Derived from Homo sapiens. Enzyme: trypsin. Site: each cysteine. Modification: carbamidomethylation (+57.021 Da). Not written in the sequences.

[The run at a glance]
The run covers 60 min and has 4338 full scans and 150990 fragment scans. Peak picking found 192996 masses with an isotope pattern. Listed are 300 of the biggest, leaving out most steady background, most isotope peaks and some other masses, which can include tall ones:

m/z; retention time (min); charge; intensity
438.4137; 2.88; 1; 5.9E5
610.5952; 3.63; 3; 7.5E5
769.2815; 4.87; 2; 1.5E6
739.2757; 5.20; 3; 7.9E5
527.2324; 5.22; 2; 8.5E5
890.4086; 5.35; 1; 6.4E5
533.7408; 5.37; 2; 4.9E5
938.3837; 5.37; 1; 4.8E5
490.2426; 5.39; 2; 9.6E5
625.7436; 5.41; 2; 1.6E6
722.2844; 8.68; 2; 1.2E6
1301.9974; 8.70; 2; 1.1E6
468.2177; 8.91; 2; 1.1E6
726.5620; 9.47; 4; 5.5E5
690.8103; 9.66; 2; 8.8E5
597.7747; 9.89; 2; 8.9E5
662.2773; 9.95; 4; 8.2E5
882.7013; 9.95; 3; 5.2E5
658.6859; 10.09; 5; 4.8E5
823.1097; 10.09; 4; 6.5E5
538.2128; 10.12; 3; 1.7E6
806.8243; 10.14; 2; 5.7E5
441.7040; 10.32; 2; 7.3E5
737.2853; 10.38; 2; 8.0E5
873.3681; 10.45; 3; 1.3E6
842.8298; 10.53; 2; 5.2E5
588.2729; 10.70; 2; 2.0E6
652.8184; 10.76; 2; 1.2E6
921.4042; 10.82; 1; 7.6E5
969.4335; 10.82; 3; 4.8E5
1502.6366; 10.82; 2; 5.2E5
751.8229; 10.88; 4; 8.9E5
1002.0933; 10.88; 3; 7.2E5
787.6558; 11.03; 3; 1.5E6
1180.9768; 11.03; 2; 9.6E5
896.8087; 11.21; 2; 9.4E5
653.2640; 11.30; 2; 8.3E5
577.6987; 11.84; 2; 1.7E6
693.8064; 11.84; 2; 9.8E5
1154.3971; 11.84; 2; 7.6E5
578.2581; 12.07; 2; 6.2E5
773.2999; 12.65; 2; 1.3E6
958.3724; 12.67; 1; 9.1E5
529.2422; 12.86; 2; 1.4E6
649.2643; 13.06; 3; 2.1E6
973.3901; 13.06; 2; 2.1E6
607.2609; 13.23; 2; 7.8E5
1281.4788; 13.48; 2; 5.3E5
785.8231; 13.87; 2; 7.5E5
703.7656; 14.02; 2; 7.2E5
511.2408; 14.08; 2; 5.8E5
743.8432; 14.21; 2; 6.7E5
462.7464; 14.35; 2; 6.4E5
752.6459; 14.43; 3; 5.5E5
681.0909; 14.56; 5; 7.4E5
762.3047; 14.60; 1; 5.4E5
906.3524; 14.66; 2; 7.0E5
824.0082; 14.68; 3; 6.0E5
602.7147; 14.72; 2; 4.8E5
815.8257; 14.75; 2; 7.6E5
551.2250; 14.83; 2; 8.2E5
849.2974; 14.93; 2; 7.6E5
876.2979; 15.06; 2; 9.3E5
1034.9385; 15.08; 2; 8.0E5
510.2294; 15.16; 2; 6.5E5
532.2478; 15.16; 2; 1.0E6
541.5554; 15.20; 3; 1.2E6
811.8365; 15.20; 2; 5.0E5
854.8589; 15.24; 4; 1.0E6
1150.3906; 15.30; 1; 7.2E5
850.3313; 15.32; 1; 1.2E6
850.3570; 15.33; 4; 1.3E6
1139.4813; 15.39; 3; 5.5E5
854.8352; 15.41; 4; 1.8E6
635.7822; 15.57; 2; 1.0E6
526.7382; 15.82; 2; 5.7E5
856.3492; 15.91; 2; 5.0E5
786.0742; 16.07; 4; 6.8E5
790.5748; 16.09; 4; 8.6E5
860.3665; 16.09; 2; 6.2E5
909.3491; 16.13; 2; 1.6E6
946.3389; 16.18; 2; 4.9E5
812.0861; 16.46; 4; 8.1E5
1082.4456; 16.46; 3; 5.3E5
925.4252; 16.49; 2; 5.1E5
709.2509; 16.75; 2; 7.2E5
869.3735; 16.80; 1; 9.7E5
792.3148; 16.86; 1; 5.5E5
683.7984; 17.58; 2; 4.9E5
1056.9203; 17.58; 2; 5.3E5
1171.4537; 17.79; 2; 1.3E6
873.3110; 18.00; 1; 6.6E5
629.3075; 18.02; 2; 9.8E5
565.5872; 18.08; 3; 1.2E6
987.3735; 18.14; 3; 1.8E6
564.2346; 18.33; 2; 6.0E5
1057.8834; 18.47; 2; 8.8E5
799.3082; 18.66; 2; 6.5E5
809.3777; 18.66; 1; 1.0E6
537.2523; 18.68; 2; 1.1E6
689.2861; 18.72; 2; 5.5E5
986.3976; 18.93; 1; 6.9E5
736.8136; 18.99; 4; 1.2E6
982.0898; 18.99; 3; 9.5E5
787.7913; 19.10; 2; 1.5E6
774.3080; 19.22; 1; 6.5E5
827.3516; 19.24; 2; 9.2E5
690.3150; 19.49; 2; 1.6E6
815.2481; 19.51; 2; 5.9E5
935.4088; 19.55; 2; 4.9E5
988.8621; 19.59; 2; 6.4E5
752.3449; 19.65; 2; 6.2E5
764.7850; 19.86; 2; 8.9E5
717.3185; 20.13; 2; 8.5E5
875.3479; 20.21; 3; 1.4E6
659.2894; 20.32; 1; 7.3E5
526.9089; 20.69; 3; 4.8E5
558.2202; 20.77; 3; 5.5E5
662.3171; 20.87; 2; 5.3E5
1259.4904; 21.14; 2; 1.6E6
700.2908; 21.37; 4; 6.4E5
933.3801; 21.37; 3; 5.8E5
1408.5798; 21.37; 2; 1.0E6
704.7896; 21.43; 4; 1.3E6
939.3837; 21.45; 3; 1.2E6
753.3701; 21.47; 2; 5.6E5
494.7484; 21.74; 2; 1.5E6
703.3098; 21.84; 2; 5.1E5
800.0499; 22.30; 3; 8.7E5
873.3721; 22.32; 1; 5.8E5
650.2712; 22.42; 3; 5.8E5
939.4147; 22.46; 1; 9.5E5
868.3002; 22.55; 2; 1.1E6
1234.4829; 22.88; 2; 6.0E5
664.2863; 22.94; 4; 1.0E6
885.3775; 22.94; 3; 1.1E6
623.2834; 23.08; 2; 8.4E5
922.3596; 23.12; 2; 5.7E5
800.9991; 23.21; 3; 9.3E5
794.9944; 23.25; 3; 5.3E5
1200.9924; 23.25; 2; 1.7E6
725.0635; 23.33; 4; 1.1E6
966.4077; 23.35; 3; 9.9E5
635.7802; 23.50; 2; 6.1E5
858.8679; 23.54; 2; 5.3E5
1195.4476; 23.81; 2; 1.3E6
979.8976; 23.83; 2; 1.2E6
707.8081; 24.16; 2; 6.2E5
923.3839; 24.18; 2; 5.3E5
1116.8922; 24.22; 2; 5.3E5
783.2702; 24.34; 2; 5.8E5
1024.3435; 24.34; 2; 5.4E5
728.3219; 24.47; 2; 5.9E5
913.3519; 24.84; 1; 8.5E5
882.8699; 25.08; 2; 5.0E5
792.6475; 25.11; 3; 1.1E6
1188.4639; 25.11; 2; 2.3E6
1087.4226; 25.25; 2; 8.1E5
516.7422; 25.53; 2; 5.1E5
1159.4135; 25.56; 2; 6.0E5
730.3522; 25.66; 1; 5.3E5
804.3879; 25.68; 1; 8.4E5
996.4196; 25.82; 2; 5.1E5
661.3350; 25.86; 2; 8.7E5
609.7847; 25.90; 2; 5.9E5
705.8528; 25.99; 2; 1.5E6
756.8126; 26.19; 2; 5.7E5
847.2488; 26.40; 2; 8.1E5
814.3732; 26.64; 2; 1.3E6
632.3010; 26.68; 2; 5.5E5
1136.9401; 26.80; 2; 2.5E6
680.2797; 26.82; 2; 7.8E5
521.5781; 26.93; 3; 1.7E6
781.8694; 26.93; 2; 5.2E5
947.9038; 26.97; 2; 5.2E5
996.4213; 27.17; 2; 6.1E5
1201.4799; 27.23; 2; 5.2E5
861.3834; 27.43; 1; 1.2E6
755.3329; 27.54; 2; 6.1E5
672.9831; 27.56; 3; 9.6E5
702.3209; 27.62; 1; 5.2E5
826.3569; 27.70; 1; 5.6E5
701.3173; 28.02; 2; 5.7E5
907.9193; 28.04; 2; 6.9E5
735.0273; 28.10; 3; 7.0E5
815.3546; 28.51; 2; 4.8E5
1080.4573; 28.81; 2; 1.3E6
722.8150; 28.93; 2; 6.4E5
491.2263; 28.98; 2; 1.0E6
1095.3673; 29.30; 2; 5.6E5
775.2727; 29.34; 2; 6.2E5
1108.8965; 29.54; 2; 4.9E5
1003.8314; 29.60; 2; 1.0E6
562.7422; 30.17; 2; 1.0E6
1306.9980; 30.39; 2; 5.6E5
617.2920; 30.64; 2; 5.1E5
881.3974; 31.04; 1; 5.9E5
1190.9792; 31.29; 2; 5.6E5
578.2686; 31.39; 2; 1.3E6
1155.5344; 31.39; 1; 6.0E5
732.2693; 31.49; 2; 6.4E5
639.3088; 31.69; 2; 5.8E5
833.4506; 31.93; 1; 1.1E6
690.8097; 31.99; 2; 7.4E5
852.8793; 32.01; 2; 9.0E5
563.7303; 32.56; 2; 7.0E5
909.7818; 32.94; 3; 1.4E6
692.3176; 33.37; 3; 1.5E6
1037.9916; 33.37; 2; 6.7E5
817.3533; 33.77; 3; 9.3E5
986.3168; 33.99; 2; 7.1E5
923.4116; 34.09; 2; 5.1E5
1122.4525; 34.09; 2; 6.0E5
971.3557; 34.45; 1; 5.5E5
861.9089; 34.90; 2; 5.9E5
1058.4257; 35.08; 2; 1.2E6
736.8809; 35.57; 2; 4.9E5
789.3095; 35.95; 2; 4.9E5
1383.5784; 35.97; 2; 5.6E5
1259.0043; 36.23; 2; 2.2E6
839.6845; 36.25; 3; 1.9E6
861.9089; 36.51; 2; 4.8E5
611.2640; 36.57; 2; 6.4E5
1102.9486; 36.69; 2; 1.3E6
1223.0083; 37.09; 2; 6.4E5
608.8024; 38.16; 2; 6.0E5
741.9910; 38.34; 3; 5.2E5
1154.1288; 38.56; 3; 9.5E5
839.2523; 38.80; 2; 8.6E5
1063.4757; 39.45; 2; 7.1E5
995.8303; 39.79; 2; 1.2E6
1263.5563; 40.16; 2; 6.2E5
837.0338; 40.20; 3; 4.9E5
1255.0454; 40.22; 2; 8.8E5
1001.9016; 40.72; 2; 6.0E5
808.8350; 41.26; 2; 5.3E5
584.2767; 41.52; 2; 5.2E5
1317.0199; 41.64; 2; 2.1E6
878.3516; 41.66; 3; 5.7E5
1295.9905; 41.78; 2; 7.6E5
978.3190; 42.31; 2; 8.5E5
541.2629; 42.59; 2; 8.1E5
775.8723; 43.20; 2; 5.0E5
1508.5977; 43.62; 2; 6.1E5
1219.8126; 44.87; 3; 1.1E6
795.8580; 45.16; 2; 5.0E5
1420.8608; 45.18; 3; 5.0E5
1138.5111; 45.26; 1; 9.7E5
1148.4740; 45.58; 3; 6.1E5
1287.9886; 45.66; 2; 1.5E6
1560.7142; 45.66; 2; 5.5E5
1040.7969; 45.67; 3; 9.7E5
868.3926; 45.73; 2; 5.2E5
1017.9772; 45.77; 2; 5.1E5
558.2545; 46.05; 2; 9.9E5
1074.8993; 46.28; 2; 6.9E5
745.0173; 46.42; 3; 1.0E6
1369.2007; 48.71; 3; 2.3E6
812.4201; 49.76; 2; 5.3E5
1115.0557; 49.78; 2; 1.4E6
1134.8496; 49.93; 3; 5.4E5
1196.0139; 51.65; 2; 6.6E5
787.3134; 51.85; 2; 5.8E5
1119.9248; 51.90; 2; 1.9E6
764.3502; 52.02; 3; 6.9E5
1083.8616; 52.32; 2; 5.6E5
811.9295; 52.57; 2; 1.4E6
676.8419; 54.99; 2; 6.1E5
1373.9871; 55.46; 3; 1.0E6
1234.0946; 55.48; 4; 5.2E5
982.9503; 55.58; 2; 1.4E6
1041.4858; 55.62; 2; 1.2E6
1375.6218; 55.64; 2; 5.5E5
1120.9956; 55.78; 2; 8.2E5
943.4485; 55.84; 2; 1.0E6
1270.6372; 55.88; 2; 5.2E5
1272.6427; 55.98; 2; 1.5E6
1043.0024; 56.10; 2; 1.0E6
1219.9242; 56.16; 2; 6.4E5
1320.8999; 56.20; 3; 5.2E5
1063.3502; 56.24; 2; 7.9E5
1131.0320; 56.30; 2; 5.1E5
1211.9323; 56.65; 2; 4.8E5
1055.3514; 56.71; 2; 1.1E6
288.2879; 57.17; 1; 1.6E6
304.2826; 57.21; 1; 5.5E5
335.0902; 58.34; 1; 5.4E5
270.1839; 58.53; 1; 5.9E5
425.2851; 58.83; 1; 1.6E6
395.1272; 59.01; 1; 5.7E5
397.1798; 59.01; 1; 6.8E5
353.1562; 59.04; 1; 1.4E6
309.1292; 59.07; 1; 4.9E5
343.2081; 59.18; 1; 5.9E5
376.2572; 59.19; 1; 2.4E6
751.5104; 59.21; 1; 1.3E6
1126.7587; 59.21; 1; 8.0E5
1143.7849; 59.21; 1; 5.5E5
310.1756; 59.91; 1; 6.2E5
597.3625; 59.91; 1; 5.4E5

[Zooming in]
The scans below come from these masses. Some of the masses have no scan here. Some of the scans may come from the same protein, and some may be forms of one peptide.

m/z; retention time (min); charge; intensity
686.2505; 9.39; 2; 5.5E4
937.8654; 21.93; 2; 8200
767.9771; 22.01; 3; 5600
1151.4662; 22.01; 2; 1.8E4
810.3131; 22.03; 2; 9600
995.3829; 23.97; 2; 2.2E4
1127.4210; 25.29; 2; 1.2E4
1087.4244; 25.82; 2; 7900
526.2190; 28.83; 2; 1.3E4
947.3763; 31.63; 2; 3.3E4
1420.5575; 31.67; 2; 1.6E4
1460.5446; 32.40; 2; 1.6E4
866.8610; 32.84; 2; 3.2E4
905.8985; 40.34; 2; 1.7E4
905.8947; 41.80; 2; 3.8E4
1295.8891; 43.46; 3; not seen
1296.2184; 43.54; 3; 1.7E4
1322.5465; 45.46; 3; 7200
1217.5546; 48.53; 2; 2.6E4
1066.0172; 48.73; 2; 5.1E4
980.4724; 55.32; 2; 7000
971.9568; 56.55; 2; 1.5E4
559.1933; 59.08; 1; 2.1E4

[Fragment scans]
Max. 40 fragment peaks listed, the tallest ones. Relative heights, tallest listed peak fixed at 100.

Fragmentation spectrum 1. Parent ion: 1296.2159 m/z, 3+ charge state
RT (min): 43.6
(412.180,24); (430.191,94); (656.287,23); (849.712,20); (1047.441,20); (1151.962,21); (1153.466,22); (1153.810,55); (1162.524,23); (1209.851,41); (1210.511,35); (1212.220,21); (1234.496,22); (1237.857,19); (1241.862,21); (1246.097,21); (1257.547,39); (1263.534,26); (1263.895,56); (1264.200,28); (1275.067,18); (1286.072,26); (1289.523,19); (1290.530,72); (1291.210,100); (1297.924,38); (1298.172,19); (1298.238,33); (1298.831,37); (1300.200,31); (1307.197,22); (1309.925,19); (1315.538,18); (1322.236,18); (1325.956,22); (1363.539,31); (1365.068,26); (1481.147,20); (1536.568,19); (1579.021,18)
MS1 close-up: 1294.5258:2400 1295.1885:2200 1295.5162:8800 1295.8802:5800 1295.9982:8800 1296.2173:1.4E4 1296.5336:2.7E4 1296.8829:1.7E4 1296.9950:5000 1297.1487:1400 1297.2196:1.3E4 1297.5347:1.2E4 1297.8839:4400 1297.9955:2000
Sequence: no peptide assigned

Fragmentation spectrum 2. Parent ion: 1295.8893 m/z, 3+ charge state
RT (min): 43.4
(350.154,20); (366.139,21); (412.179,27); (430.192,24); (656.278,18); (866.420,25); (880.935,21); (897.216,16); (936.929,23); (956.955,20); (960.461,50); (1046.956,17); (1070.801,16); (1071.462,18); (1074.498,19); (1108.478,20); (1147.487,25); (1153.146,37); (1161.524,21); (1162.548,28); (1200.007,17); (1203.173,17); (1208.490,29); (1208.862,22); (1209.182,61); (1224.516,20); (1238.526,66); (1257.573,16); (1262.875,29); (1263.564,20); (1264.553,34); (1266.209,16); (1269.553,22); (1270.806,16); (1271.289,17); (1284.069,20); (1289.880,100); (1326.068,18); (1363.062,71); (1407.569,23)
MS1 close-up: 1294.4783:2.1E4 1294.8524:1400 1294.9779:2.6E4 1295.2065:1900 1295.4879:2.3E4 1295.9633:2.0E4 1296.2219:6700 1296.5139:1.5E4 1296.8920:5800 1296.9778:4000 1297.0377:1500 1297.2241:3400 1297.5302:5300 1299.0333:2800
Sequence: SSSPAPEFLASSPPDNKSPDEATAADQESEDDLS(ph)ASR
How sure: 15%
Alternative assignments: SSSPAPEFLASSPPDNKSPDEATAADQES(ph)EDDLSASR [15%]; SSSPAPEFLASSPPDNKS(ph)PDEATAADQESEDDLSASR [10%]; SSSPAPEFLASSPPDNKSPDEATAADQESEDDLSAS(ph)R [10%]; another sequence or form [50%]
Localization is not certain.
Protein: FERM, ARHGEF and pleckstrin domain-containing protein 1 (FARP1, Q9Y4F1), if the peptide is right
Ions assigned, assuming the first: 1208.49 -> y22++, 1363.06 -> y25++, 430.19 -> b5, 656.28 -> b7, 1074.50 -> b11, 1161.52 -> b12, 412.18 -> b5-H2O, 1289.88 -> precursor-H2O+++

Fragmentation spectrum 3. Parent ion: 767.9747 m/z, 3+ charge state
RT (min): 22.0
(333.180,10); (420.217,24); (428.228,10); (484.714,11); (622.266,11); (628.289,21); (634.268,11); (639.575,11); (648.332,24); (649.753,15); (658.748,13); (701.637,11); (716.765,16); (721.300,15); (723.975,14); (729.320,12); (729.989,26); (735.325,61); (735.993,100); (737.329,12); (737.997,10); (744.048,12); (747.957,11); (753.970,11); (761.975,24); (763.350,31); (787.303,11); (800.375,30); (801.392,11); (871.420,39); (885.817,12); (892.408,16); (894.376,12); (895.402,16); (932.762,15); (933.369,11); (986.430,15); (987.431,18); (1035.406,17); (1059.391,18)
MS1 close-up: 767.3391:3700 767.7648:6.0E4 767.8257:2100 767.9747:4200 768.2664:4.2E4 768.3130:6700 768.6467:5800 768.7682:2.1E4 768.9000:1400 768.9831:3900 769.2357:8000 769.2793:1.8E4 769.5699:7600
Sequence: KSPDEATAADQES(ph)EDDLSASR
How sure: 99%
Protein: FERM, ARHGEF and pleckstrin domain-containing protein 1 (FARP1, Q9Y4F1)
Ions assigned: 333.18 -> y3, 420.22 -> y4, 648.33 -> y6, 763.35 -> y7, 892.41 -> y8, 1059.39 -> y9, 658.75 -> y11++, 787.30 -> y14++, 628.29 -> b6, 800.38 -> b8, 871.42 -> b9, 986.43 -> b10, 622.27 -> b12++, 649.75 -> y11-H2O++, 1035.41 -> y19-NH3++, 484.71 -> b10-H2O++, 721.30 -> b14-H3PO4++, 933.37 -> b17-NH3++, 735.33 -> precursor-H3PO4+++, 761.98 -> precursor-H2O+++, 987.43 -> b10 13C

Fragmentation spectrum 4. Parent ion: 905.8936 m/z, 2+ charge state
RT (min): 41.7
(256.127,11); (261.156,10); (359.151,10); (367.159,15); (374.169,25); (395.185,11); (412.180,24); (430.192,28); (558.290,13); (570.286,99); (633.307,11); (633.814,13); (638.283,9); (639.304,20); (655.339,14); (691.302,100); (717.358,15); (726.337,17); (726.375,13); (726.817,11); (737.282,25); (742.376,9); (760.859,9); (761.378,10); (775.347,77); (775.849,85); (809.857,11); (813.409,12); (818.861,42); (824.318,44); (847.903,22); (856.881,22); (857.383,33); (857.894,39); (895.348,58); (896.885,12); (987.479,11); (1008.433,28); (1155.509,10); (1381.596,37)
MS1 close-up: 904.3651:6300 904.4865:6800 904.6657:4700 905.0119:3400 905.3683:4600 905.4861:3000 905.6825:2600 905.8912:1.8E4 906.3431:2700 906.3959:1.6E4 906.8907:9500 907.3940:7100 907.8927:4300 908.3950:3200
Sequence: SSSPAPEFLASS(ph)PPDNK
How sure: 99%
Protein: FERM, ARHGEF and pleckstrin domain-containing protein 1 (FARP1, Q9Y4F1)
Ions assigned: 261.16 -> y2, 570.29 -> y5, 737.28 -> y6, 824.32 -> y7, 895.35 -> y8, 1008.43 -> y9, 1155.51 -> y10, 1381.60 -> y12, 691.30 -> y12++, 726.82 -> y13++, 775.35 -> y14++, 818.86 -> y15++, 359.15 -> b4, 430.19 -> b5, 987.48 -> b10, 639.30 -> y6-H3PO4, 726.34 -> y7-H3PO4, 809.86 -> y15-H2O++, 412.18 -> b5-H2O, 638.28 -> b7-H2O, 896.89 -> precursor-H2O++, 256.13 -> int. SPA, 374.17 -> int. PEF, 558.29 -> int. PEFLA, 655.34 -> int. PAPEFL, 775.85 -> y14++ 13C

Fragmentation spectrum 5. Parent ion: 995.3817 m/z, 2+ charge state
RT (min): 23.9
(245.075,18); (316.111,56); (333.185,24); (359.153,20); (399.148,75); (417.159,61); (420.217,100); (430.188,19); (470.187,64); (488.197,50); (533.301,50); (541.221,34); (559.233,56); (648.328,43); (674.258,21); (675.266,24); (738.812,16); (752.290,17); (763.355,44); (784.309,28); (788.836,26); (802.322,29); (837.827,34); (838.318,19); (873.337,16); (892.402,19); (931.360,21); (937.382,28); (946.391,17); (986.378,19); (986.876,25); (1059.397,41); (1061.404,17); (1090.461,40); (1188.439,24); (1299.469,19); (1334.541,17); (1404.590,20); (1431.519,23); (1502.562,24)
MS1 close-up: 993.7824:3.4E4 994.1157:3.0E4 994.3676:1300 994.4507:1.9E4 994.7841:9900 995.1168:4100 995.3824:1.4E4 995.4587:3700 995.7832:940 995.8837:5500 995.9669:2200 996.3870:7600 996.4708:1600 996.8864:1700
Against scan 3, the neutral mass is about 312.15 Da lighter. Recurring here: that scan's y3, y4, y6, y7, y8 and y9.
Sequence: DEATAADQES(ph)EDDLSASR
How sure: 99%
Protein: FERM, ARHGEF and pleckstrin domain-containing protein 1 (FARP1, Q9Y4F1)
Ions assigned: 333.19 -> y3, 420.22 -> y4, 533.30 -> y5, 648.33 -> y6, 763.36 -> y7, 892.40 -> y8, 1059.40 -> y9, 1188.44 -> y10, 1431.52 -> y12, 1502.56 -> y13, 837.83 -> y15++, 873.34 -> y16++, 245.08 -> b2, 316.11 -> b3, 417.16 -> b4, 488.20 -> b5, 559.23 -> b6, 674.26 -> b7, 802.32 -> b8, 931.36 -> b9, 1090.46 -> y10-H3PO4, 1299.47 -> y11-NH3, 1404.59 -> y13-H3PO4, 788.84 -> y15-H3PO4++, 399.15 -> b4-H2O, 470.19 -> b5-H2O, 541.22 -> b6-H2O, 784.31 -> b8-H2O, 946.39 -> precursor-H3PO4++, 986.38 -> precursor-H2O++, 986.88 -> precursor-NH3++, 359.15 -> int. TAAD

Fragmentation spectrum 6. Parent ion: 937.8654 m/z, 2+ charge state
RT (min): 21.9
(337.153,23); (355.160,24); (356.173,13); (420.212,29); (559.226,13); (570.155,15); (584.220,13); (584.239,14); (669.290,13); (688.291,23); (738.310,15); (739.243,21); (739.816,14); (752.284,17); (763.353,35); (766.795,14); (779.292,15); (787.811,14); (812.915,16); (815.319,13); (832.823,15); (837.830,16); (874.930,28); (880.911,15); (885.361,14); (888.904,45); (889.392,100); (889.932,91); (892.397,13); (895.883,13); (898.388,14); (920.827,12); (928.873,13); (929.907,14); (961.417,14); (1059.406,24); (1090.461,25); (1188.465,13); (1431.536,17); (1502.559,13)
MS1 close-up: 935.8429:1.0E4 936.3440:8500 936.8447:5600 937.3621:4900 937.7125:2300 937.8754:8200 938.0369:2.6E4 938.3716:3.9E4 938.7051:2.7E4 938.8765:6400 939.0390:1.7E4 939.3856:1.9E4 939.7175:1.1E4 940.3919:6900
Compared with scan 5, the neutral mass is about 115.03 Da lighter. Shared peaks include that scan's y4, y7, y8, y9, y10, y12, y13 and y15++. Moved by the same mass: that scan's b7 to 559.23 (b6 here).
Sequence: EATAADQES(ph)EDDLSASR
How sure: 99%
Protein: FERM, ARHGEF and pleckstrin domain-containing protein 1 (FARP1, Q9Y4F1)
Ions assigned: 420.21 -> y4, 763.35 -> y7, 892.40 -> y8, 1059.41 -> y9, 1188.47 -> y10, 1431.54 -> y12, 1502.56 -> y13, 837.83 -> y15++, 559.23 -> b6, 961.42 -> y9-H3PO4, 1090.46 -> y10-H3PO4, 738.31 -> y14-H3PO4++, 355.16 -> b4-H2O, 669.29 -> b7-H2O, 885.36 -> b9-H3PO4, 928.87 -> precursor-H2O++

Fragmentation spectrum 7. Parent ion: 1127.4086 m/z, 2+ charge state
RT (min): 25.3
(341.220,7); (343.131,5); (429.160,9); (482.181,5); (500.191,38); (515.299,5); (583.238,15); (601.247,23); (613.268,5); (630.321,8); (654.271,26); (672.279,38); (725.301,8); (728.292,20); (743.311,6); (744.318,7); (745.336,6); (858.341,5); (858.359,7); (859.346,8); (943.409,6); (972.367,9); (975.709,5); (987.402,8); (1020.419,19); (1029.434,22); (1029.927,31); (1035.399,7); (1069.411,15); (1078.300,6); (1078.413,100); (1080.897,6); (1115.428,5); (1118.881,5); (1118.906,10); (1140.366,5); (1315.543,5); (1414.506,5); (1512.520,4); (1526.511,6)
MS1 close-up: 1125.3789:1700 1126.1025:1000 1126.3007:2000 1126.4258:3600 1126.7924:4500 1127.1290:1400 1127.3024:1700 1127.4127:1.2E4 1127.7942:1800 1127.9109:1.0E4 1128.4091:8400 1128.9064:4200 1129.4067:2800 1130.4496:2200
Sequence: SPDEATAADQES(ph)EDDLSAS(ph)R
How sure: 60%
Alternative assignments: SPDEATAADQES(ph)EDDLS(ph)ASR [40%]
Localization is not certain.
Protein: FERM, ARHGEF and pleckstrin domain-containing protein 1 (FARP1, Q9Y4F1)
Ions assigned, assuming the first: 613.27 -> y5, 728.29 -> y6, 972.37 -> y8, 429.16 -> b4, 500.19 -> b5, 601.25 -> b6, 672.28 -> b7, 743.31 -> b8, 858.34 -> b9, 1115.43 -> b11, 1526.51 -> b14, 630.32 -> y6-H3PO4, 745.34 -> y7-H3PO4, 482.18 -> b5-H2O, 583.24 -> b6-H2O, 654.27 -> b7-H2O, 725.30 -> b8-H2O, 1078.41 -> precursor-H3PO4++, 1118.88 -> precursor-NH3++

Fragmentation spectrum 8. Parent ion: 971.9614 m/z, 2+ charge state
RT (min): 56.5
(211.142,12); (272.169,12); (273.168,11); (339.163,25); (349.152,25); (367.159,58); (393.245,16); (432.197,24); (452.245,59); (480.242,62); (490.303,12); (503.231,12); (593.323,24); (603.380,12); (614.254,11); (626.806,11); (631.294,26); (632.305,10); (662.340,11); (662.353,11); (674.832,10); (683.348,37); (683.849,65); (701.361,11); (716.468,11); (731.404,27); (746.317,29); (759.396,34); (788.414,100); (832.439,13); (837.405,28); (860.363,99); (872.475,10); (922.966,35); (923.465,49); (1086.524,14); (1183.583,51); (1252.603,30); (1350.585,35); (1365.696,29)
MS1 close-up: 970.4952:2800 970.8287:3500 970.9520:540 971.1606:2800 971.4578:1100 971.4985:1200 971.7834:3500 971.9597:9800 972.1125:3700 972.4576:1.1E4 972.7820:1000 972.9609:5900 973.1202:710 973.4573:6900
Sequence: (pyro)-QASPLIS(ph)PLLNDQACPR
How sure: 99%
Protein: FERM, ARHGEF and pleckstrin domain-containing protein 1 (FARP1, Q9Y4F1)
Ions assigned: 272.17 -> y2, 432.20 -> y3, 503.23 -> y4, 631.29 -> y5, 746.32 -> y6, 860.36 -> y7, 1086.52 -> y9, 1183.58 -> y10, 1350.59 -> y11, 837.41 -> y14++, 367.16 -> b4, 480.24 -> b5, 593.32 -> b6, 1252.60 -> y11-H3PO4, 626.81 -> y11-H3PO4++, 1365.70 -> y12-H3PO4, 683.35 -> y12-H3PO4++, 788.41 -> y14-H3PO4++, 349.15 -> b4-H2O, 662.35 -> b7-H3PO4, 759.40 -> b8-H3PO4, 872.48 -> b9-H3PO4, 339.16 -> a4, 452.25 -> a5, 922.97 -> precursor-H3PO4++, 211.14 -> int. PL, 701.36 -> int. PLIS(ph)PL, 923.47 -> precursor-H3PO4++ 13C

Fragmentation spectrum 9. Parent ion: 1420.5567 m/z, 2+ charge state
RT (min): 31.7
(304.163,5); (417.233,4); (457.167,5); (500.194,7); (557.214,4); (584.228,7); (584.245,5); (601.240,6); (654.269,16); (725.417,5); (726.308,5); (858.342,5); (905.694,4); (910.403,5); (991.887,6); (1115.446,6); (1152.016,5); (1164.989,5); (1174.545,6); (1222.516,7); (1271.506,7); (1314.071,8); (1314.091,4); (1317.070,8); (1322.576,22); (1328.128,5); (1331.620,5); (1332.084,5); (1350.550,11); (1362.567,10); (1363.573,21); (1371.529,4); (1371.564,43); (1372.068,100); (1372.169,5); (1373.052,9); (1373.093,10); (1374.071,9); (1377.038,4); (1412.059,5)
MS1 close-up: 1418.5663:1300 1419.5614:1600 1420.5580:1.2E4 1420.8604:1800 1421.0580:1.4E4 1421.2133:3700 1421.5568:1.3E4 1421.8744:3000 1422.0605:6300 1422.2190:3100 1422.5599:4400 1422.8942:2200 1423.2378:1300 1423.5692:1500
Sequence: SPDEATAADQESEDDLSAS(ph)RTS(ph)LER
How sure: 15%
Alternative assignments: SPDEATAADQES(ph)EDDLSASRTS(ph)LER [15%]; SPDEATAADQES(ph)EDDLSAS(ph)RTSLER [10%]; SPDEATAADQESEDDLS(ph)ASRTS(ph)LER [10%]; another sequence or form [50%]
Localization is not certain.
Protein: FERM, ARHGEF and pleckstrin domain-containing protein 1 (FARP1, Q9Y4F1), if the peptide is right
Ions assigned, assuming the first: 304.16 -> y2, 584.25 -> y4, 991.89 -> y16++, 1377.04 -> y24++, 500.19 -> b5, 601.24 -> b6, 858.34 -> b9, 1115.45 -> b11, 910.40 -> y7-H3PO4, 654.27 -> b7-H2O, 1371.56 -> precursor-H3PO4++, 1412.06 -> precursor-NH3++, 1372.07 -> precursor-H3PO4++ 13C

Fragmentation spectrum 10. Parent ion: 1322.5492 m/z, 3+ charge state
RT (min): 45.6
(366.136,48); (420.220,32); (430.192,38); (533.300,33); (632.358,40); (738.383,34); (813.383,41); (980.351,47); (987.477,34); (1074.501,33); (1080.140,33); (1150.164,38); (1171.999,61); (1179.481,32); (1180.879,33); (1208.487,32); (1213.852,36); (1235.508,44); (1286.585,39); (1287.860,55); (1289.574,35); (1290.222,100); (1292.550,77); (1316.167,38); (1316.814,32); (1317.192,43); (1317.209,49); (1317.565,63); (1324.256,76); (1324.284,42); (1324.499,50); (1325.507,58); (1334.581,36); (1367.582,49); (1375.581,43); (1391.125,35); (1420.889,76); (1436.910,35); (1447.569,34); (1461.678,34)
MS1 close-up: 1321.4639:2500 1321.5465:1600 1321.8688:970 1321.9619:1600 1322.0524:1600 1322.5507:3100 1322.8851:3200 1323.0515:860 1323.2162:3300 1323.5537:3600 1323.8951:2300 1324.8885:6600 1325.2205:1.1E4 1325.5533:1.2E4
Sequence: SSSPAPEFLASS(ph)PPDNKSPDEATAADQES(ph)EDDLSASR
How sure: 40%
Alternative assignments: SSSPAPEFLASSPPDNKS(ph)PDEATAADQES(ph)EDDLSASR [5%]; SSSPAPEFLASS(ph)PPDNKS(ph)PDEATAADQESEDDLSASR [5%]; another sequence or form [50%]
Localization is not certain.
Protein: FERM, ARHGEF and pleckstrin domain-containing protein 1 (FARP1, Q9Y4F1), if the peptide is right
Ions assigned, assuming the first: 420.22 -> y4, 533.30 -> y5, 1208.49 -> y22++, 1235.51 -> y34+++, 430.19 -> b5, 987.48 -> b10, 1074.50 -> b11

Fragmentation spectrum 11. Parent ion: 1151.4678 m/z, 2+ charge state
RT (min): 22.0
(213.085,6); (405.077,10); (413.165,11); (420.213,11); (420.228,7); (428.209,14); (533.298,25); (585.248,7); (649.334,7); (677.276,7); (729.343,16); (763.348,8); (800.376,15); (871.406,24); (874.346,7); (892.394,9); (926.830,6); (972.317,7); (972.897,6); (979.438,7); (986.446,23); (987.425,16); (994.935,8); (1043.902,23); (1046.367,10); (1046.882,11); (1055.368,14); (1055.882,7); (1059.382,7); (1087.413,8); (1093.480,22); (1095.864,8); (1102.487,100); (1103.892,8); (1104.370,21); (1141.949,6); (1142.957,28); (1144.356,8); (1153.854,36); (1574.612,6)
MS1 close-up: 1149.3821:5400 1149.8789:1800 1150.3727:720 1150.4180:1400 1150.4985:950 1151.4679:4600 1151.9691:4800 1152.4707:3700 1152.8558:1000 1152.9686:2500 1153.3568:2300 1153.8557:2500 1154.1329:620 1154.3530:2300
The same neutral mass as scan 3, in a different charge state and at about the same time. The peaks in common include scan 3's b8, b9, b10, y4, y7, y8 and y9.
Sequence: KSPDEATAADQES(ph)EDDLSASR
How sure: 99%
Protein: FERM, ARHGEF and pleckstrin domain-containing protein 1 (FARP1, Q9Y4F1)
Ions assigned: 420.21 -> y4, 533.30 -> y5, 763.35 -> y7, 892.39 -> y8, 1059.38 -> y9, 1043.90 -> y19++, 1087.41 -> y20++, 428.21 -> b4, 729.34 -> b7, 800.38 -> b8, 871.41 -> b9, 986.45 -> b10, 1055.88 -> b20-NH3++, 1102.49 -> precursor-H3PO4++, 1142.96 -> precursor-NH3++, 213.09 -> int. PD, 413.17 -> int. PDEA, 585.25 -> int. PDEATA

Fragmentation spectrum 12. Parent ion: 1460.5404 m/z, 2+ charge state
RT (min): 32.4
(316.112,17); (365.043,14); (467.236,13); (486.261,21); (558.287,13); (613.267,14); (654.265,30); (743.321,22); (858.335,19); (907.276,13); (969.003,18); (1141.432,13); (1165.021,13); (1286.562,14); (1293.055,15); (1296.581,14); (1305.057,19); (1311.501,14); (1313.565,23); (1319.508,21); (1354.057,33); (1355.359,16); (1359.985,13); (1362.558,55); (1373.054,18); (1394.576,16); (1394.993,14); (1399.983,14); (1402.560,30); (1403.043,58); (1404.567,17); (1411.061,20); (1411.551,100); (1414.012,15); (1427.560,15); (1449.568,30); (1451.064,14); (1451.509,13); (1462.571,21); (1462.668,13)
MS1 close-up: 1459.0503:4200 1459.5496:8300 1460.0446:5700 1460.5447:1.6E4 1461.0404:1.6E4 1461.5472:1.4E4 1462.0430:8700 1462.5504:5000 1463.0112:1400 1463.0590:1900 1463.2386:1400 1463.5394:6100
Sequence: SPDEATAADQES(ph)EDDLSAS(ph)RTS(ph)LER
How sure: 10%
Alternative assignments: SPDEATAADQES(ph)EDDLS(ph)ASRTS(ph)LER [5%]; S(ph)PDEATAADQESEDDLSAS(ph)RTS(ph)LER [5%]; SPDEATAADQES(ph)EDDLS(ph)AS(ph)RTSLER [5%]; another sequence or form [75%]
Localization is not certain.
Protein: FERM, ARHGEF and pleckstrin domain-containing protein 1 (FARP1, Q9Y4F1), if the peptide is right
Ions assigned, assuming the first: 1394.58 -> y11, 743.32 -> b8, 858.34 -> b9, 486.26 -> y4-H3PO4, 1296.58 -> y11-H3PO4, 1319.51 -> y23-H3PO4++, 1359.99 -> y23-NH3++, 654.27 -> b7-H2O, 1411.55 -> precursor-H3PO4++, 316.11 -> int. DEA

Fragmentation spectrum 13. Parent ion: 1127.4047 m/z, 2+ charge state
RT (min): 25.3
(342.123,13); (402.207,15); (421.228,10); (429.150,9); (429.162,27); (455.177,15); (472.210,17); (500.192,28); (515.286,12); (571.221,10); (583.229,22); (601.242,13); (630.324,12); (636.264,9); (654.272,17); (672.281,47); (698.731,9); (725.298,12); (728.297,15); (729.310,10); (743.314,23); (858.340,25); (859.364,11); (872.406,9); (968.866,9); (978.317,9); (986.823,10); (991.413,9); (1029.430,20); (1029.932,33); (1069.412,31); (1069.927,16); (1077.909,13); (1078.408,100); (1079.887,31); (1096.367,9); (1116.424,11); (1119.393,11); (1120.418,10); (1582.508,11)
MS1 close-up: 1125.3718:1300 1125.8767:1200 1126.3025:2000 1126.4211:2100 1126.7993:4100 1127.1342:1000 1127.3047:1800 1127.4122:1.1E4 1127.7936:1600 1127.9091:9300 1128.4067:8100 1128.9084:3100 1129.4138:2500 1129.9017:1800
Sequence: SPDEATAADQES(ph)EDDLSAS(ph)R
How sure: 55%
Alternative assignments: SPDEATAADQES(ph)EDDLS(ph)ASR [40%]
Localization is not certain.
Protein: FERM, ARHGEF and pleckstrin domain-containing protein 1 (FARP1, Q9Y4F1)
Ions assigned, assuming the first: 342.12 -> y2, 728.30 -> y6, 698.73 -> y11++, 1582.51 -> y13, 429.16 -> b4, 500.19 -> b5, 601.24 -> b6, 672.28 -> b7, 743.31 -> b8, 858.34 -> b9, 402.21 -> y4-H3PO4, 515.29 -> y5-H3PO4, 630.32 -> y6-H3PO4, 583.23 -> b6-H2O, 654.27 -> b7-H2O, 725.30 -> b8-H2O, 1078.41 -> precursor-H3PO4++

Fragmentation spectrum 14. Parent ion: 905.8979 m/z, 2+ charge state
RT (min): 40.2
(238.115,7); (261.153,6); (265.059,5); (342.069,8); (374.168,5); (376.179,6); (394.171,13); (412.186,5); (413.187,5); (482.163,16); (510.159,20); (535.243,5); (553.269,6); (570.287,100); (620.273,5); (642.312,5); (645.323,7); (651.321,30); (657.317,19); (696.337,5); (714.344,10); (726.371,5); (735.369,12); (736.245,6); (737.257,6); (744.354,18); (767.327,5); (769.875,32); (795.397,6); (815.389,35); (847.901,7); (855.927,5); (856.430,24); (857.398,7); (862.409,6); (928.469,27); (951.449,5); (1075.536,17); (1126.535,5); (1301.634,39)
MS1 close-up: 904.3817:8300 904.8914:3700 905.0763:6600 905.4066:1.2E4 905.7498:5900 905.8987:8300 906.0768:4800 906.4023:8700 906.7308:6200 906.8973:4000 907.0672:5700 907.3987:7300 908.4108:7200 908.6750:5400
Sequence: SSS(ph)PAPEFLASSPPDNK
How sure: 95%
Protein: FERM, ARHGEF and pleckstrin domain-containing protein 1 (FARP1, Q9Y4F1)
Ions assigned: 261.15 -> y2, 376.18 -> y3, 570.29 -> y5, 657.32 -> y6, 744.35 -> y7, 815.39 -> y8, 928.47 -> y9, 1075.54 -> y10, 1301.63 -> y12, 651.32 -> y12++, 735.37 -> y14++, 342.07 -> b3, 510.16 -> b5, 736.25 -> b7, 642.31 -> y12-H2O++, 769.88 -> y15-H3PO4++, 412.19 -> b5-H3PO4, 482.16 -> a5, 265.06 -> int. S(ph)P, 374.17 -> int. PEF, 645.32 -> int. PEFLAS

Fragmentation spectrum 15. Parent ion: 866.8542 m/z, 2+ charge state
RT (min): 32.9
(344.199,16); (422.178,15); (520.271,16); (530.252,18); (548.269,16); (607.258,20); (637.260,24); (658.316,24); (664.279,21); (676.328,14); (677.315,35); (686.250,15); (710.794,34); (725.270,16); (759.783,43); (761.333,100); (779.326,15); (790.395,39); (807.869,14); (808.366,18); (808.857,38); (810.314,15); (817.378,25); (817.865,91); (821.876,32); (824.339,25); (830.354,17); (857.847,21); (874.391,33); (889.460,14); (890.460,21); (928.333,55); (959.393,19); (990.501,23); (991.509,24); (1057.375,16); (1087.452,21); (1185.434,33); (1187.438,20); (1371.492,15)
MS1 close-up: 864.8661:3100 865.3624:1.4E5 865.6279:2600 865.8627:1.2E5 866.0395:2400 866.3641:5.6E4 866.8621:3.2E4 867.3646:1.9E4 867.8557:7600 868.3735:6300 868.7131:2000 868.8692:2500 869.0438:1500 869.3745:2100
Sequence: LTFGEGAES(ph)PGGQSCR
How sure: 99%
Protein: FERM, ARHGEF and pleckstrin domain-containing protein 1 (FARP1, Q9Y4F1)
Ions assigned: 422.18 -> y3, 607.26 -> y5, 664.28 -> y6, 761.33 -> y7, 928.33 -> y8, 1057.38 -> y9, 1185.43 -> y11, 1371.49 -> y13, 686.25 -> y13++, 759.78 -> y14++, 810.31 -> y15++, 548.27 -> b5, 676.33 -> b7, 830.35 -> y8-H3PO4, 959.39 -> y9-H3PO4, 1087.45 -> y11-H3PO4, 637.26 -> y13-H3PO4++, 710.79 -> y14-H3PO4++, 344.20 -> b3-H2O, 658.32 -> b7-H2O, 874.39 -> b9-H3PO4, 520.27 -> a5, 817.87 -> precursor-H3PO4++, 857.85 -> precursor-H2O++

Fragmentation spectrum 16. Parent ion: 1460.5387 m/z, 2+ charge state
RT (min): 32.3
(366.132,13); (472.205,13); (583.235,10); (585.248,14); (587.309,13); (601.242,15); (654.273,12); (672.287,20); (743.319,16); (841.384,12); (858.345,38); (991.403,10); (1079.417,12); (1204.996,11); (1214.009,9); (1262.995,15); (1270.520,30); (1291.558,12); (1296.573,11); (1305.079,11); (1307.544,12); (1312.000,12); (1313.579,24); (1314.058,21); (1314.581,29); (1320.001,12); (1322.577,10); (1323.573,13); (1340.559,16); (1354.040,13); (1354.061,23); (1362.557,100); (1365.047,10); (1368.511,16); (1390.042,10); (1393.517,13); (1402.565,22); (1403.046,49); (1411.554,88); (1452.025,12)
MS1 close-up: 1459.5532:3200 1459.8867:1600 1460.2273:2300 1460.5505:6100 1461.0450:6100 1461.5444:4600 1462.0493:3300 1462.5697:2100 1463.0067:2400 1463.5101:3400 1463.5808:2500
Sequence: SPDEATAADQES(ph)EDDLSAS(ph)RTS(ph)LER
How sure: 25%
Alternative assignments: SPDEATAADQES(ph)EDDLS(ph)ASRTS(ph)LER [20%]; SPDEATAADQES(ph)EDDLSAS(ph)RT(ph)SLER [10%]; SPDEATAADQES(ph)EDDLS(ph)ASRT(ph)SLER [5%]; another sequence or form [40%]
Localization is not certain.
Protein: FERM, ARHGEF and pleckstrin domain-containing protein 1 (FARP1, Q9Y4F1), if the peptide is right
Ions assigned, assuming the first: 841.38 -> y6, 1079.42 -> y8, 1368.51 -> y23++, 601.24 -> b6, 672.29 -> b7, 743.32 -> b8, 858.35 -> b9, 587.31 -> y5-H3PO4, 1296.57 -> y11-H3PO4, 583.24 -> b6-H2O, 654.27 -> b7-H2O, 1411.55 -> precursor-H3PO4++, 1452.03 -> precursor-NH3++, 585.25 -> int. PDEATA

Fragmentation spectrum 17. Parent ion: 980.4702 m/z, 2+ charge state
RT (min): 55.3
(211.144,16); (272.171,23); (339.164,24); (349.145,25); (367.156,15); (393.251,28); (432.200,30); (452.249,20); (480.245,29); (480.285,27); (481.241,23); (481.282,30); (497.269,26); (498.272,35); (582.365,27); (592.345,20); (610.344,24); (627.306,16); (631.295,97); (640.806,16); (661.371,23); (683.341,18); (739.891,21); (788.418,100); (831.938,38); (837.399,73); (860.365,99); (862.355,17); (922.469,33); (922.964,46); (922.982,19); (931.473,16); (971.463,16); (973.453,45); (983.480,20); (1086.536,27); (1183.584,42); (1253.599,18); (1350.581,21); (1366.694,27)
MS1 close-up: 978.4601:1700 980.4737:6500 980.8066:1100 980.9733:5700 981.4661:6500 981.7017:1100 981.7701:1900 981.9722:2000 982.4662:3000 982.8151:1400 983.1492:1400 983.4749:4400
Compared with scan 8, the neutral mass is about 17.02 Da heavier. The peaks in common include that scan's y2, y3, y5, y7, y9, y10, y11 and y14++. Shifted by that mass: that scan's b5 to 497.27.
Sequence: QASPLIS(ph)PLLNDQACPR
How sure: 99%
Protein: FERM, ARHGEF and pleckstrin domain-containing protein 1 (FARP1, Q9Y4F1)
Ions assigned: 272.17 -> y2, 432.20 -> y3, 631.30 -> y5, 860.37 -> y7, 973.45 -> y8, 1086.54 -> y9, 1183.58 -> y10, 1350.58 -> y11, 837.40 -> y14++, 497.27 -> b5, 739.89 -> y13-H3PO4++, 788.42 -> y14-H3PO4++, 831.94 -> y15-H3PO4++, 367.16 -> b4-NH3, 480.25 -> b5-NH3, 592.35 -> b6-H2O, 931.47 -> precursor-H3PO4++, 971.46 -> precursor-H2O++, 211.14 -> int. PL

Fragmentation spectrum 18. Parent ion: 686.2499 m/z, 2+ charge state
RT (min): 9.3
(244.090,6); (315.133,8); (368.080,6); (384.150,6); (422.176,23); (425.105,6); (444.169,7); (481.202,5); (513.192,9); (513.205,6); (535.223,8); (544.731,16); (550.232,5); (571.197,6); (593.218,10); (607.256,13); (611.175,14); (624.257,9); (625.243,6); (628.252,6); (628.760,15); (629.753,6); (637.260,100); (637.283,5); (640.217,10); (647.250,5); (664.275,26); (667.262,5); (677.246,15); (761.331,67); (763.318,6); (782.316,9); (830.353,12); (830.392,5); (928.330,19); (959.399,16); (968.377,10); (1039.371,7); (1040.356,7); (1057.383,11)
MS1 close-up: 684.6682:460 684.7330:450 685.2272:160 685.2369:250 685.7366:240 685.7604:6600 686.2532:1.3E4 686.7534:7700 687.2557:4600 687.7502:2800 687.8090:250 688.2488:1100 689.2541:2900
Compared with scan 15, the neutral mass is about 361.21 Da lighter. The peaks in common include scan 15's y3, y5, y6, y7, y8 and y9.
Sequence: GEGAES(ph)PGGQSCR
How sure: 99%
Protein: FERM, ARHGEF and pleckstrin domain-containing protein 1 (FARP1, Q9Y4F1)
Ions assigned: 422.18 -> y3, 550.23 -> y4, 607.26 -> y5, 664.28 -> y6, 761.33 -> y7, 928.33 -> y8, 1057.38 -> y9, 593.22 -> y11++, 244.09 -> b3, 315.13 -> b4, 444.17 -> b5, 611.18 -> b6, 647.25 -> y6-NH3, 830.35 -> y8-H3PO4, 959.40 -> y9-H3PO4, 1039.37 -> y9-H2O, 1040.36 -> y9-NH3, 513.19 -> b6-H3PO4, 667.26 -> b8-H3PO4, 637.26 -> precursor-H3PO4++, 677.25 -> precursor-H2O++, 368.08 -> int. AES(ph), 425.11 -> int. GAES(ph)

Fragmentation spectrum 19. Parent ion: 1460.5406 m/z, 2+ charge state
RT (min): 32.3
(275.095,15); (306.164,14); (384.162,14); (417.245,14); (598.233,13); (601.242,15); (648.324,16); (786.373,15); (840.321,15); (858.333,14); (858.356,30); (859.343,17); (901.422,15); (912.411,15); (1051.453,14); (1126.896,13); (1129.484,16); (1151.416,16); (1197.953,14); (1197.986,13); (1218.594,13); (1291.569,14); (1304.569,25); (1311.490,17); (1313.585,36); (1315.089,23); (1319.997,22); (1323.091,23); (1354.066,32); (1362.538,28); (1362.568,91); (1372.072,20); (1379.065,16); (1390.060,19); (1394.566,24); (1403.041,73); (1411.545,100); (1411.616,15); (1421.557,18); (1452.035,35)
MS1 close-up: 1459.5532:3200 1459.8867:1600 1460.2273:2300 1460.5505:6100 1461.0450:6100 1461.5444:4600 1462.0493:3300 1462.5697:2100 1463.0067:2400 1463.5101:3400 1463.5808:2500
Sequence: S(ph)PDEATAADQESEDDLSAS(ph)RTS(ph)LER
How sure: 15%
Alternative assignments: S(ph)PDEATAADQESEDDLS(ph)ASRTS(ph)LER [10%]; S(ph)PDEATAADQESEDDLSASRT(ph)S(ph)LER [5%]; S(ph)PDEATAADQESEDDLS(ph)AS(ph)RTSLER [5%]; another sequence or form [65%]
Localization is not certain.
Protein: FERM, ARHGEF and pleckstrin domain-containing protein 1 (FARP1, Q9Y4F1), if the peptide is right
Ions assigned, assuming the first: 417.25 -> y3, 1394.57 -> y11, 1411.62 -> y12-H3PO4, 1197.99 -> y21-NH3++, 1320.00 -> y23-NH3++, 840.32 -> b9-H3PO4, 1411.55 -> precursor-H3PO4++, 1452.04 -> precursor-NH3++

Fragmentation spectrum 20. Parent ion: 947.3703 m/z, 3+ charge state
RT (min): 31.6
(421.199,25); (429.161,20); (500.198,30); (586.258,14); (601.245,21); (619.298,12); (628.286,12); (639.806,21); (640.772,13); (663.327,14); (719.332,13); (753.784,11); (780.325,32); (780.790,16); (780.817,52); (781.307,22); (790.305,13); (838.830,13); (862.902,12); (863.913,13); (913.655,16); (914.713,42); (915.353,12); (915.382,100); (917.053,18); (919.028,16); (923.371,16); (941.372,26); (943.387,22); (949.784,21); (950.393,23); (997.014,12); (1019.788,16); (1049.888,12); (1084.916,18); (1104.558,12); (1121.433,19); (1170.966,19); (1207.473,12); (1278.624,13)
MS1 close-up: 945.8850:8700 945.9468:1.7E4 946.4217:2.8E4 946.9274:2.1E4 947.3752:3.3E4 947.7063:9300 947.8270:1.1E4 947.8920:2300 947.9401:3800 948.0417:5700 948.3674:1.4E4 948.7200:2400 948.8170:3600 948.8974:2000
Sequence: SPDEATAADQESEDDLSAS(ph)RTS(ph)LER
How sure: 10%
Alternative assignments: SPDEATAADQESEDDLS(ph)ASRTS(ph)LER [10%]; SPDEATAADQESEDDLS(ph)AS(ph)RTSLER [5%]; SPDEATAADQES(ph)EDDLSASRTS(ph)LER [5%]; another sequence or form [70%]
Localization is not certain.
Protein: FERM, ARHGEF and pleckstrin domain-containing protein 1 (FARP1, Q9Y4F1), if the peptide is right
Ions assigned, assuming the first: 421.20 -> y6++, 1084.92 -> y18++, 1170.97 -> y20++, 429.16 -> b4, 500.20 -> b5, 601.25 -> b6, 914.71 -> precursor-H3PO4+++, 941.37 -> precursor-H2O+++

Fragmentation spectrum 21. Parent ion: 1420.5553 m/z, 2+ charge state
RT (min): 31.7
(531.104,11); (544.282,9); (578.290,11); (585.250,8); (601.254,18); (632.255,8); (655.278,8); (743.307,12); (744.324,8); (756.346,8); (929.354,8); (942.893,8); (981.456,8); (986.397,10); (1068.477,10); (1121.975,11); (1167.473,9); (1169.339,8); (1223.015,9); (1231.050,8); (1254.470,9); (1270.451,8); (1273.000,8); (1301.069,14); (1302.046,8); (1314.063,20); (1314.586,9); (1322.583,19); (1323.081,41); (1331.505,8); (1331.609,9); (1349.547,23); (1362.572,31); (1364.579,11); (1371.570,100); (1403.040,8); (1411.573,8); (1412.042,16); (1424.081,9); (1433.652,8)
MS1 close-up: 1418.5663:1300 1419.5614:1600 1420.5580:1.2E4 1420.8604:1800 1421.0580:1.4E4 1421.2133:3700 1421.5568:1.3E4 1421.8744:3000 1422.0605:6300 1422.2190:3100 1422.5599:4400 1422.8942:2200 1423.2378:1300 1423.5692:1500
Sequence: SPDEATAADQESEDDLSAS(ph)RTS(ph)LER
How sure: 20%
Alternative assignments: SPDEATAADQES(ph)EDDLSASRTS(ph)LER [10%]; SPDEATAADQES(ph)EDDLSAS(ph)RTSLER [10%]; SPDEATAADQESEDDLSAS(ph)RT(ph)SLER [10%]; another sequence or form [50%]
Localization is not certain.
Protein: FERM, ARHGEF and pleckstrin domain-containing protein 1 (FARP1, Q9Y4F1), if the peptide is right
Ions assigned, assuming the first: 601.25 -> b6, 743.31 -> b8, 986.40 -> b10, 1331.51 -> b13, 981.46 -> y8-H3PO4, 1068.48 -> y9-H3PO4, 942.89 -> y16-H3PO4++, 1121.98 -> y20-H3PO4++, 1371.57 -> precursor-H3PO4++, 1411.57 -> precursor-H2O++, 1412.04 -> precursor-NH3++, 585.25 -> int. PDEATA

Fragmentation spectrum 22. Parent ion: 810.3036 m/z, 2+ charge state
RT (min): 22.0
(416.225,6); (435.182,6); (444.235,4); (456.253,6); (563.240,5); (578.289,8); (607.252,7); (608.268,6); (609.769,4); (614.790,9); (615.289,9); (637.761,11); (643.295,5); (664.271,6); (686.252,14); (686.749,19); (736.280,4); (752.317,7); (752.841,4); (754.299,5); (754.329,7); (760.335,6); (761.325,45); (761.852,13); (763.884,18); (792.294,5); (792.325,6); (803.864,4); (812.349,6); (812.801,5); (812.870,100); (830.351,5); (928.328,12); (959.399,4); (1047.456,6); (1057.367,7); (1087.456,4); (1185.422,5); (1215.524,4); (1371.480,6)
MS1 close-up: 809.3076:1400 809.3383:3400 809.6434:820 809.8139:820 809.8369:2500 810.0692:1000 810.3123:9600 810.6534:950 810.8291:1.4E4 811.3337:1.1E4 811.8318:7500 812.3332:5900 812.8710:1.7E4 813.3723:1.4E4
Relative to scan 15, the neutral mass is about 113.10 Da lighter. The peaks in common include scan 15's y5, y6, y7, y8, y9, y11, y13 and y13++. Moved by the same mass: scan 15's b7 to 563.24 (b6 here).
Sequence: TFGEGAES(ph)PGGQSCR
How sure: 99%
Protein: FERM, ARHGEF and pleckstrin domain-containing protein 1 (FARP1, Q9Y4F1)
Ions assigned: 607.25 -> y5, 664.27 -> y6, 761.33 -> y7, 928.33 -> y8, 1057.37 -> y9, 1185.42 -> y11, 1371.48 -> y13, 686.25 -> y13++, 435.18 -> b4, 563.24 -> b6, 830.35 -> y8-H3PO4, 959.40 -> y9-H3PO4, 1087.46 -> y11-H3PO4, 686.75 -> y13++ 13C

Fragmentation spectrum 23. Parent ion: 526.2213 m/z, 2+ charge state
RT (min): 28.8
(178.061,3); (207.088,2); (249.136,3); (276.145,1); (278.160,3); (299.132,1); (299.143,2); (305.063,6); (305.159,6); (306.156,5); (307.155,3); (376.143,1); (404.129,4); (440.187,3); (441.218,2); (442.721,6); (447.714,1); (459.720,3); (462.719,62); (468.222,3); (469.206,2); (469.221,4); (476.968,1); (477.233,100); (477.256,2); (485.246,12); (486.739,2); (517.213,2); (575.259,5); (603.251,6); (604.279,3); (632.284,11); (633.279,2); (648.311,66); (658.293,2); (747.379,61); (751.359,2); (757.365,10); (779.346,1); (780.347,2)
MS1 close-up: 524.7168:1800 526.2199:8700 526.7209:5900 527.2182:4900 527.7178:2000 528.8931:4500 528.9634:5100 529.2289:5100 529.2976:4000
Sequence: S(ph)HVYYFR
How sure: 99%
Protein: FERM, ARHGEF and pleckstrin domain-containing protein 1 (FARP1, Q9Y4F1)
Ions assigned: 485.25 -> y3, 648.31 -> y4, 747.38 -> y5, 442.72 -> y6++, 305.06 -> b2, 404.13 -> b3, 305.16 -> y2-NH3, 468.22 -> y3-NH3, 207.09 -> b2-H3PO4, 306.16 -> b3-H3PO4, 469.22 -> b4-H3PO4, 632.28 -> b5-H3PO4, 779.35 -> b6-H3PO4, 477.23 -> precursor-H3PO4++, 517.21 -> precursor-H2O++

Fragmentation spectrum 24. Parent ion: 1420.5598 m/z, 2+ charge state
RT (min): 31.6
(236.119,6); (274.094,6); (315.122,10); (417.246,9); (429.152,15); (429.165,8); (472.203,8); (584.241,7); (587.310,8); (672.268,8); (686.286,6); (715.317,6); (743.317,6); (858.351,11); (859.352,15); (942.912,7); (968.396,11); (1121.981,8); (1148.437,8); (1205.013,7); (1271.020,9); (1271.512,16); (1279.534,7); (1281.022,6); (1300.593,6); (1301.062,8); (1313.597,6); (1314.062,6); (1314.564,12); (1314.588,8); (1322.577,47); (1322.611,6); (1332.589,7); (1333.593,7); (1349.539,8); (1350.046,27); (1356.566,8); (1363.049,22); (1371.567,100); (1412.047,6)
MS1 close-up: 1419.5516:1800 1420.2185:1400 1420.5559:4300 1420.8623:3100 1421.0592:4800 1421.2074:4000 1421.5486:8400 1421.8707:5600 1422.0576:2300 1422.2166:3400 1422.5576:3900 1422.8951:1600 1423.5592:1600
Sequence: SPDEATAADQES(ph)EDDLSASRTS(ph)LER
How sure: 50%
Alternative assignments: SPDEATAADQES(ph)EDDLSAS(ph)RTSLER [10%]; SPDEATAADQES(ph)EDDLSASRT(ph)SLER [5%]; SPDEATAADQESEDDLSAS(ph)RTS(ph)LER [5%]; another sequence or form [30%]
Localization is not certain.
Protein: FERM, ARHGEF and pleckstrin domain-containing protein 1 (FARP1, Q9Y4F1), if the peptide is right
Ions assigned, assuming the first: 417.25 -> y3, 584.24 -> y4, 1314.59 -> y11, 715.32 -> y12++, 1271.02 -> y22++, 429.17 -> b4, 743.32 -> b8, 858.35 -> b9, 587.31 -> y5-H3PO4, 942.91 -> y16-H3PO4++, 1121.98 -> y20-H3PO4++, 1279.53 -> y23-H3PO4++, 968.40 -> b10-H2O, 1371.57 -> precursor-H3PO4++, 1412.05 -> precursor-NH3++, 1271.51 -> y22++ 13C

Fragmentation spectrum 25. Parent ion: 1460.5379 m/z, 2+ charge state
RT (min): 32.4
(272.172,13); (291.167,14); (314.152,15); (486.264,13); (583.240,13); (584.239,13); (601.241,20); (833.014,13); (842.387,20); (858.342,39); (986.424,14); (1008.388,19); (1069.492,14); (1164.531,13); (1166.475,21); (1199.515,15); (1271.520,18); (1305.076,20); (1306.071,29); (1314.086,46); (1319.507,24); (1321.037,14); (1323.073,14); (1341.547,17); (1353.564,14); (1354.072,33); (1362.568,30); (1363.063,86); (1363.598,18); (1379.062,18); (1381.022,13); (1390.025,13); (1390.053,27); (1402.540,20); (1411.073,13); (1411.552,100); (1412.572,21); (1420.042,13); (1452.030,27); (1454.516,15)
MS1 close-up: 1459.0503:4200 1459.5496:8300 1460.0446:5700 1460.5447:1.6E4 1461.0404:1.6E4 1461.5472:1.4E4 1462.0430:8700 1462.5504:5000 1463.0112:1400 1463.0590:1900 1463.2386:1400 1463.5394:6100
Sequence: SPDEATAADQES(ph)EDDLSAS(ph)RTS(ph)LER
How sure: 15%
Alternative assignments: SPDEATAADQESEDDLS(ph)AS(ph)RTS(ph)LER [10%]; SPDEATAADQES(ph)EDDLS(ph)ASRTS(ph)LER [10%]; SPDEATAADQES(ph)EDDLSASRT(ph)S(ph)LER [10%]; another sequence or form [55%]
Localization is not certain.
Protein: FERM, ARHGEF and pleckstrin domain-containing protein 1 (FARP1, Q9Y4F1), if the peptide is right
Ions assigned, assuming the first: 584.24 -> y4, 1008.39 -> y7, 1166.48 -> y9, 601.24 -> b6, 858.34 -> b9, 486.26 -> y4-H3PO4, 1319.51 -> y23-H3PO4++, 583.24 -> b6-H2O, 1411.55 -> precursor-H3PO4++, 1452.03 -> precursor-NH3++

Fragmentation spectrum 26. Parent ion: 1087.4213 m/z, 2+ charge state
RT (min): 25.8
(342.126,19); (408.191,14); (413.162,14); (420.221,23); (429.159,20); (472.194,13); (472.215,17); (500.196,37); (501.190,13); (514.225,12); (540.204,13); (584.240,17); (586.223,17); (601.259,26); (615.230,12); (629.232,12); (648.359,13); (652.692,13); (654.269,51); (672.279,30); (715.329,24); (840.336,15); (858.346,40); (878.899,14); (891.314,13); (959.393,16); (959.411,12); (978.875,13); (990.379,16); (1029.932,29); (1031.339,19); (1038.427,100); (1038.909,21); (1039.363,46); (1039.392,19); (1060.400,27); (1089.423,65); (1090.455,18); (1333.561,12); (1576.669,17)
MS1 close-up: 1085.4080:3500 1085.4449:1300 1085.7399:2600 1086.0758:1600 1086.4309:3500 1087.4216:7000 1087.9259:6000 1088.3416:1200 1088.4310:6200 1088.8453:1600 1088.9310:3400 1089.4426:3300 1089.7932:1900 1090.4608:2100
Compared with scan 11, the neutral mass is about 128.09 Da lighter. Recurring here: scan 11's y4. Moved by the same mass: that scan's b8 to 672.28 (b7 here), b10 to 858.35 (b9 here).
Sequence: SPDEATAADQES(ph)EDDLSASR
How sure: 75%
Alternative assignments: SPDEATAADQESEDDLS(ph)ASR [10%]; SPDEATAADQESEDDLSAS(ph)R [5%]
Localization is not certain.
Protein: FERM, ARHGEF and pleckstrin domain-containing protein 1 (FARP1, Q9Y4F1)
Ions assigned, assuming the first: 420.22 -> y4, 429.16 -> b4, 500.20 -> b5, 672.28 -> b7, 858.35 -> b9, 1090.46 -> y10-H3PO4, 1576.67 -> y15-H3PO4, 654.27 -> b7-H2O, 840.34 -> b9-H2O, 1038.43 -> precursor-H3PO4++, 342.13 -> int. PDE, 413.16 -> int. PDEA

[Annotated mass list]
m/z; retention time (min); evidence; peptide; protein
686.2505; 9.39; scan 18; GEGAES(ph)PGGQSCR; FARP1
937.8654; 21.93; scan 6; EATAADQES(ph)EDDLSASR; FARP1
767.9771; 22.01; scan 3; KSPDEATAADQES(ph)EDDLSASR; FARP1
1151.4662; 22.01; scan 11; KSPDEATAADQES(ph)EDDLSASR; FARP1
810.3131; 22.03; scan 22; TFGEGAES(ph)PGGQSCR; FARP1
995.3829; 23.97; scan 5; DEATAADQES(ph)EDDLSASR; FARP1
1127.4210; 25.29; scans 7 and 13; SPDEATAADQES(ph)EDDLSAS(ph)R (site uncertain); FARP1
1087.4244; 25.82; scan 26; SPDEATAADQES(ph)EDDLSASR (site uncertain); FARP1
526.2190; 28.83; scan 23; S(ph)HVYYFR; FARP1
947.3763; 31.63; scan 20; SPDEATAADQESEDDLSAS(ph)RTS(ph)LER (only a guess); FARP1, if the peptide is right
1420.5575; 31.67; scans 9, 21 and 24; SPDEATAADQES(ph)EDDLSASRTS(ph)LER (uncertain); FARP1, if the peptide is right
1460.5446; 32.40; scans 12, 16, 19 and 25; SPDEATAADQES(ph)EDDLSAS(ph)RTS(ph)LER (only a guess); FARP1, if the peptide is right
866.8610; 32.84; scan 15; LTFGEGAES(ph)PGGQSCR; FARP1
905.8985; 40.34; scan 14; SSS(ph)PAPEFLASSPPDNK; FARP1
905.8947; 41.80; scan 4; SSSPAPEFLASS(ph)PPDNK; FARP1
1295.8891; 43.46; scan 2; SSSPAPEFLASSPPDNKSPDEATAADQESEDDLS(ph)ASR (only a guess); FARP1, if the peptide is right
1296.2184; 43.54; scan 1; unknown; -
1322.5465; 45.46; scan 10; SSSPAPEFLASS(ph)PPDNKSPDEATAADQES(ph)EDDLSASR (only a guess); FARP1, if the peptide is right
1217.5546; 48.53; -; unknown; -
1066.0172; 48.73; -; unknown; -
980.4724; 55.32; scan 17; QASPLIS(ph)PLLNDQACPR; FARP1
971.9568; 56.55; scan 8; (pyro)-QASPLIS(ph)PLLNDQACPR; FARP1
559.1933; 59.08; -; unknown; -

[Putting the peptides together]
- Scans 3, 4, 5, 6, 7, 8, 11, 13, 14, 15, 17, 18, 22, 23 and 26: 10 peptides of FERM, ARHGEF and pleckstrin domain-containing protein 1 (FARP1, Q9Y4F1). These scans cover residues 395-410, 508-524, 861-897 and 1004-1010 of its 1045 residues. Scans 2, 9, 10, 12, 16, 19, 20, 21, 24 and 25 may belong here too.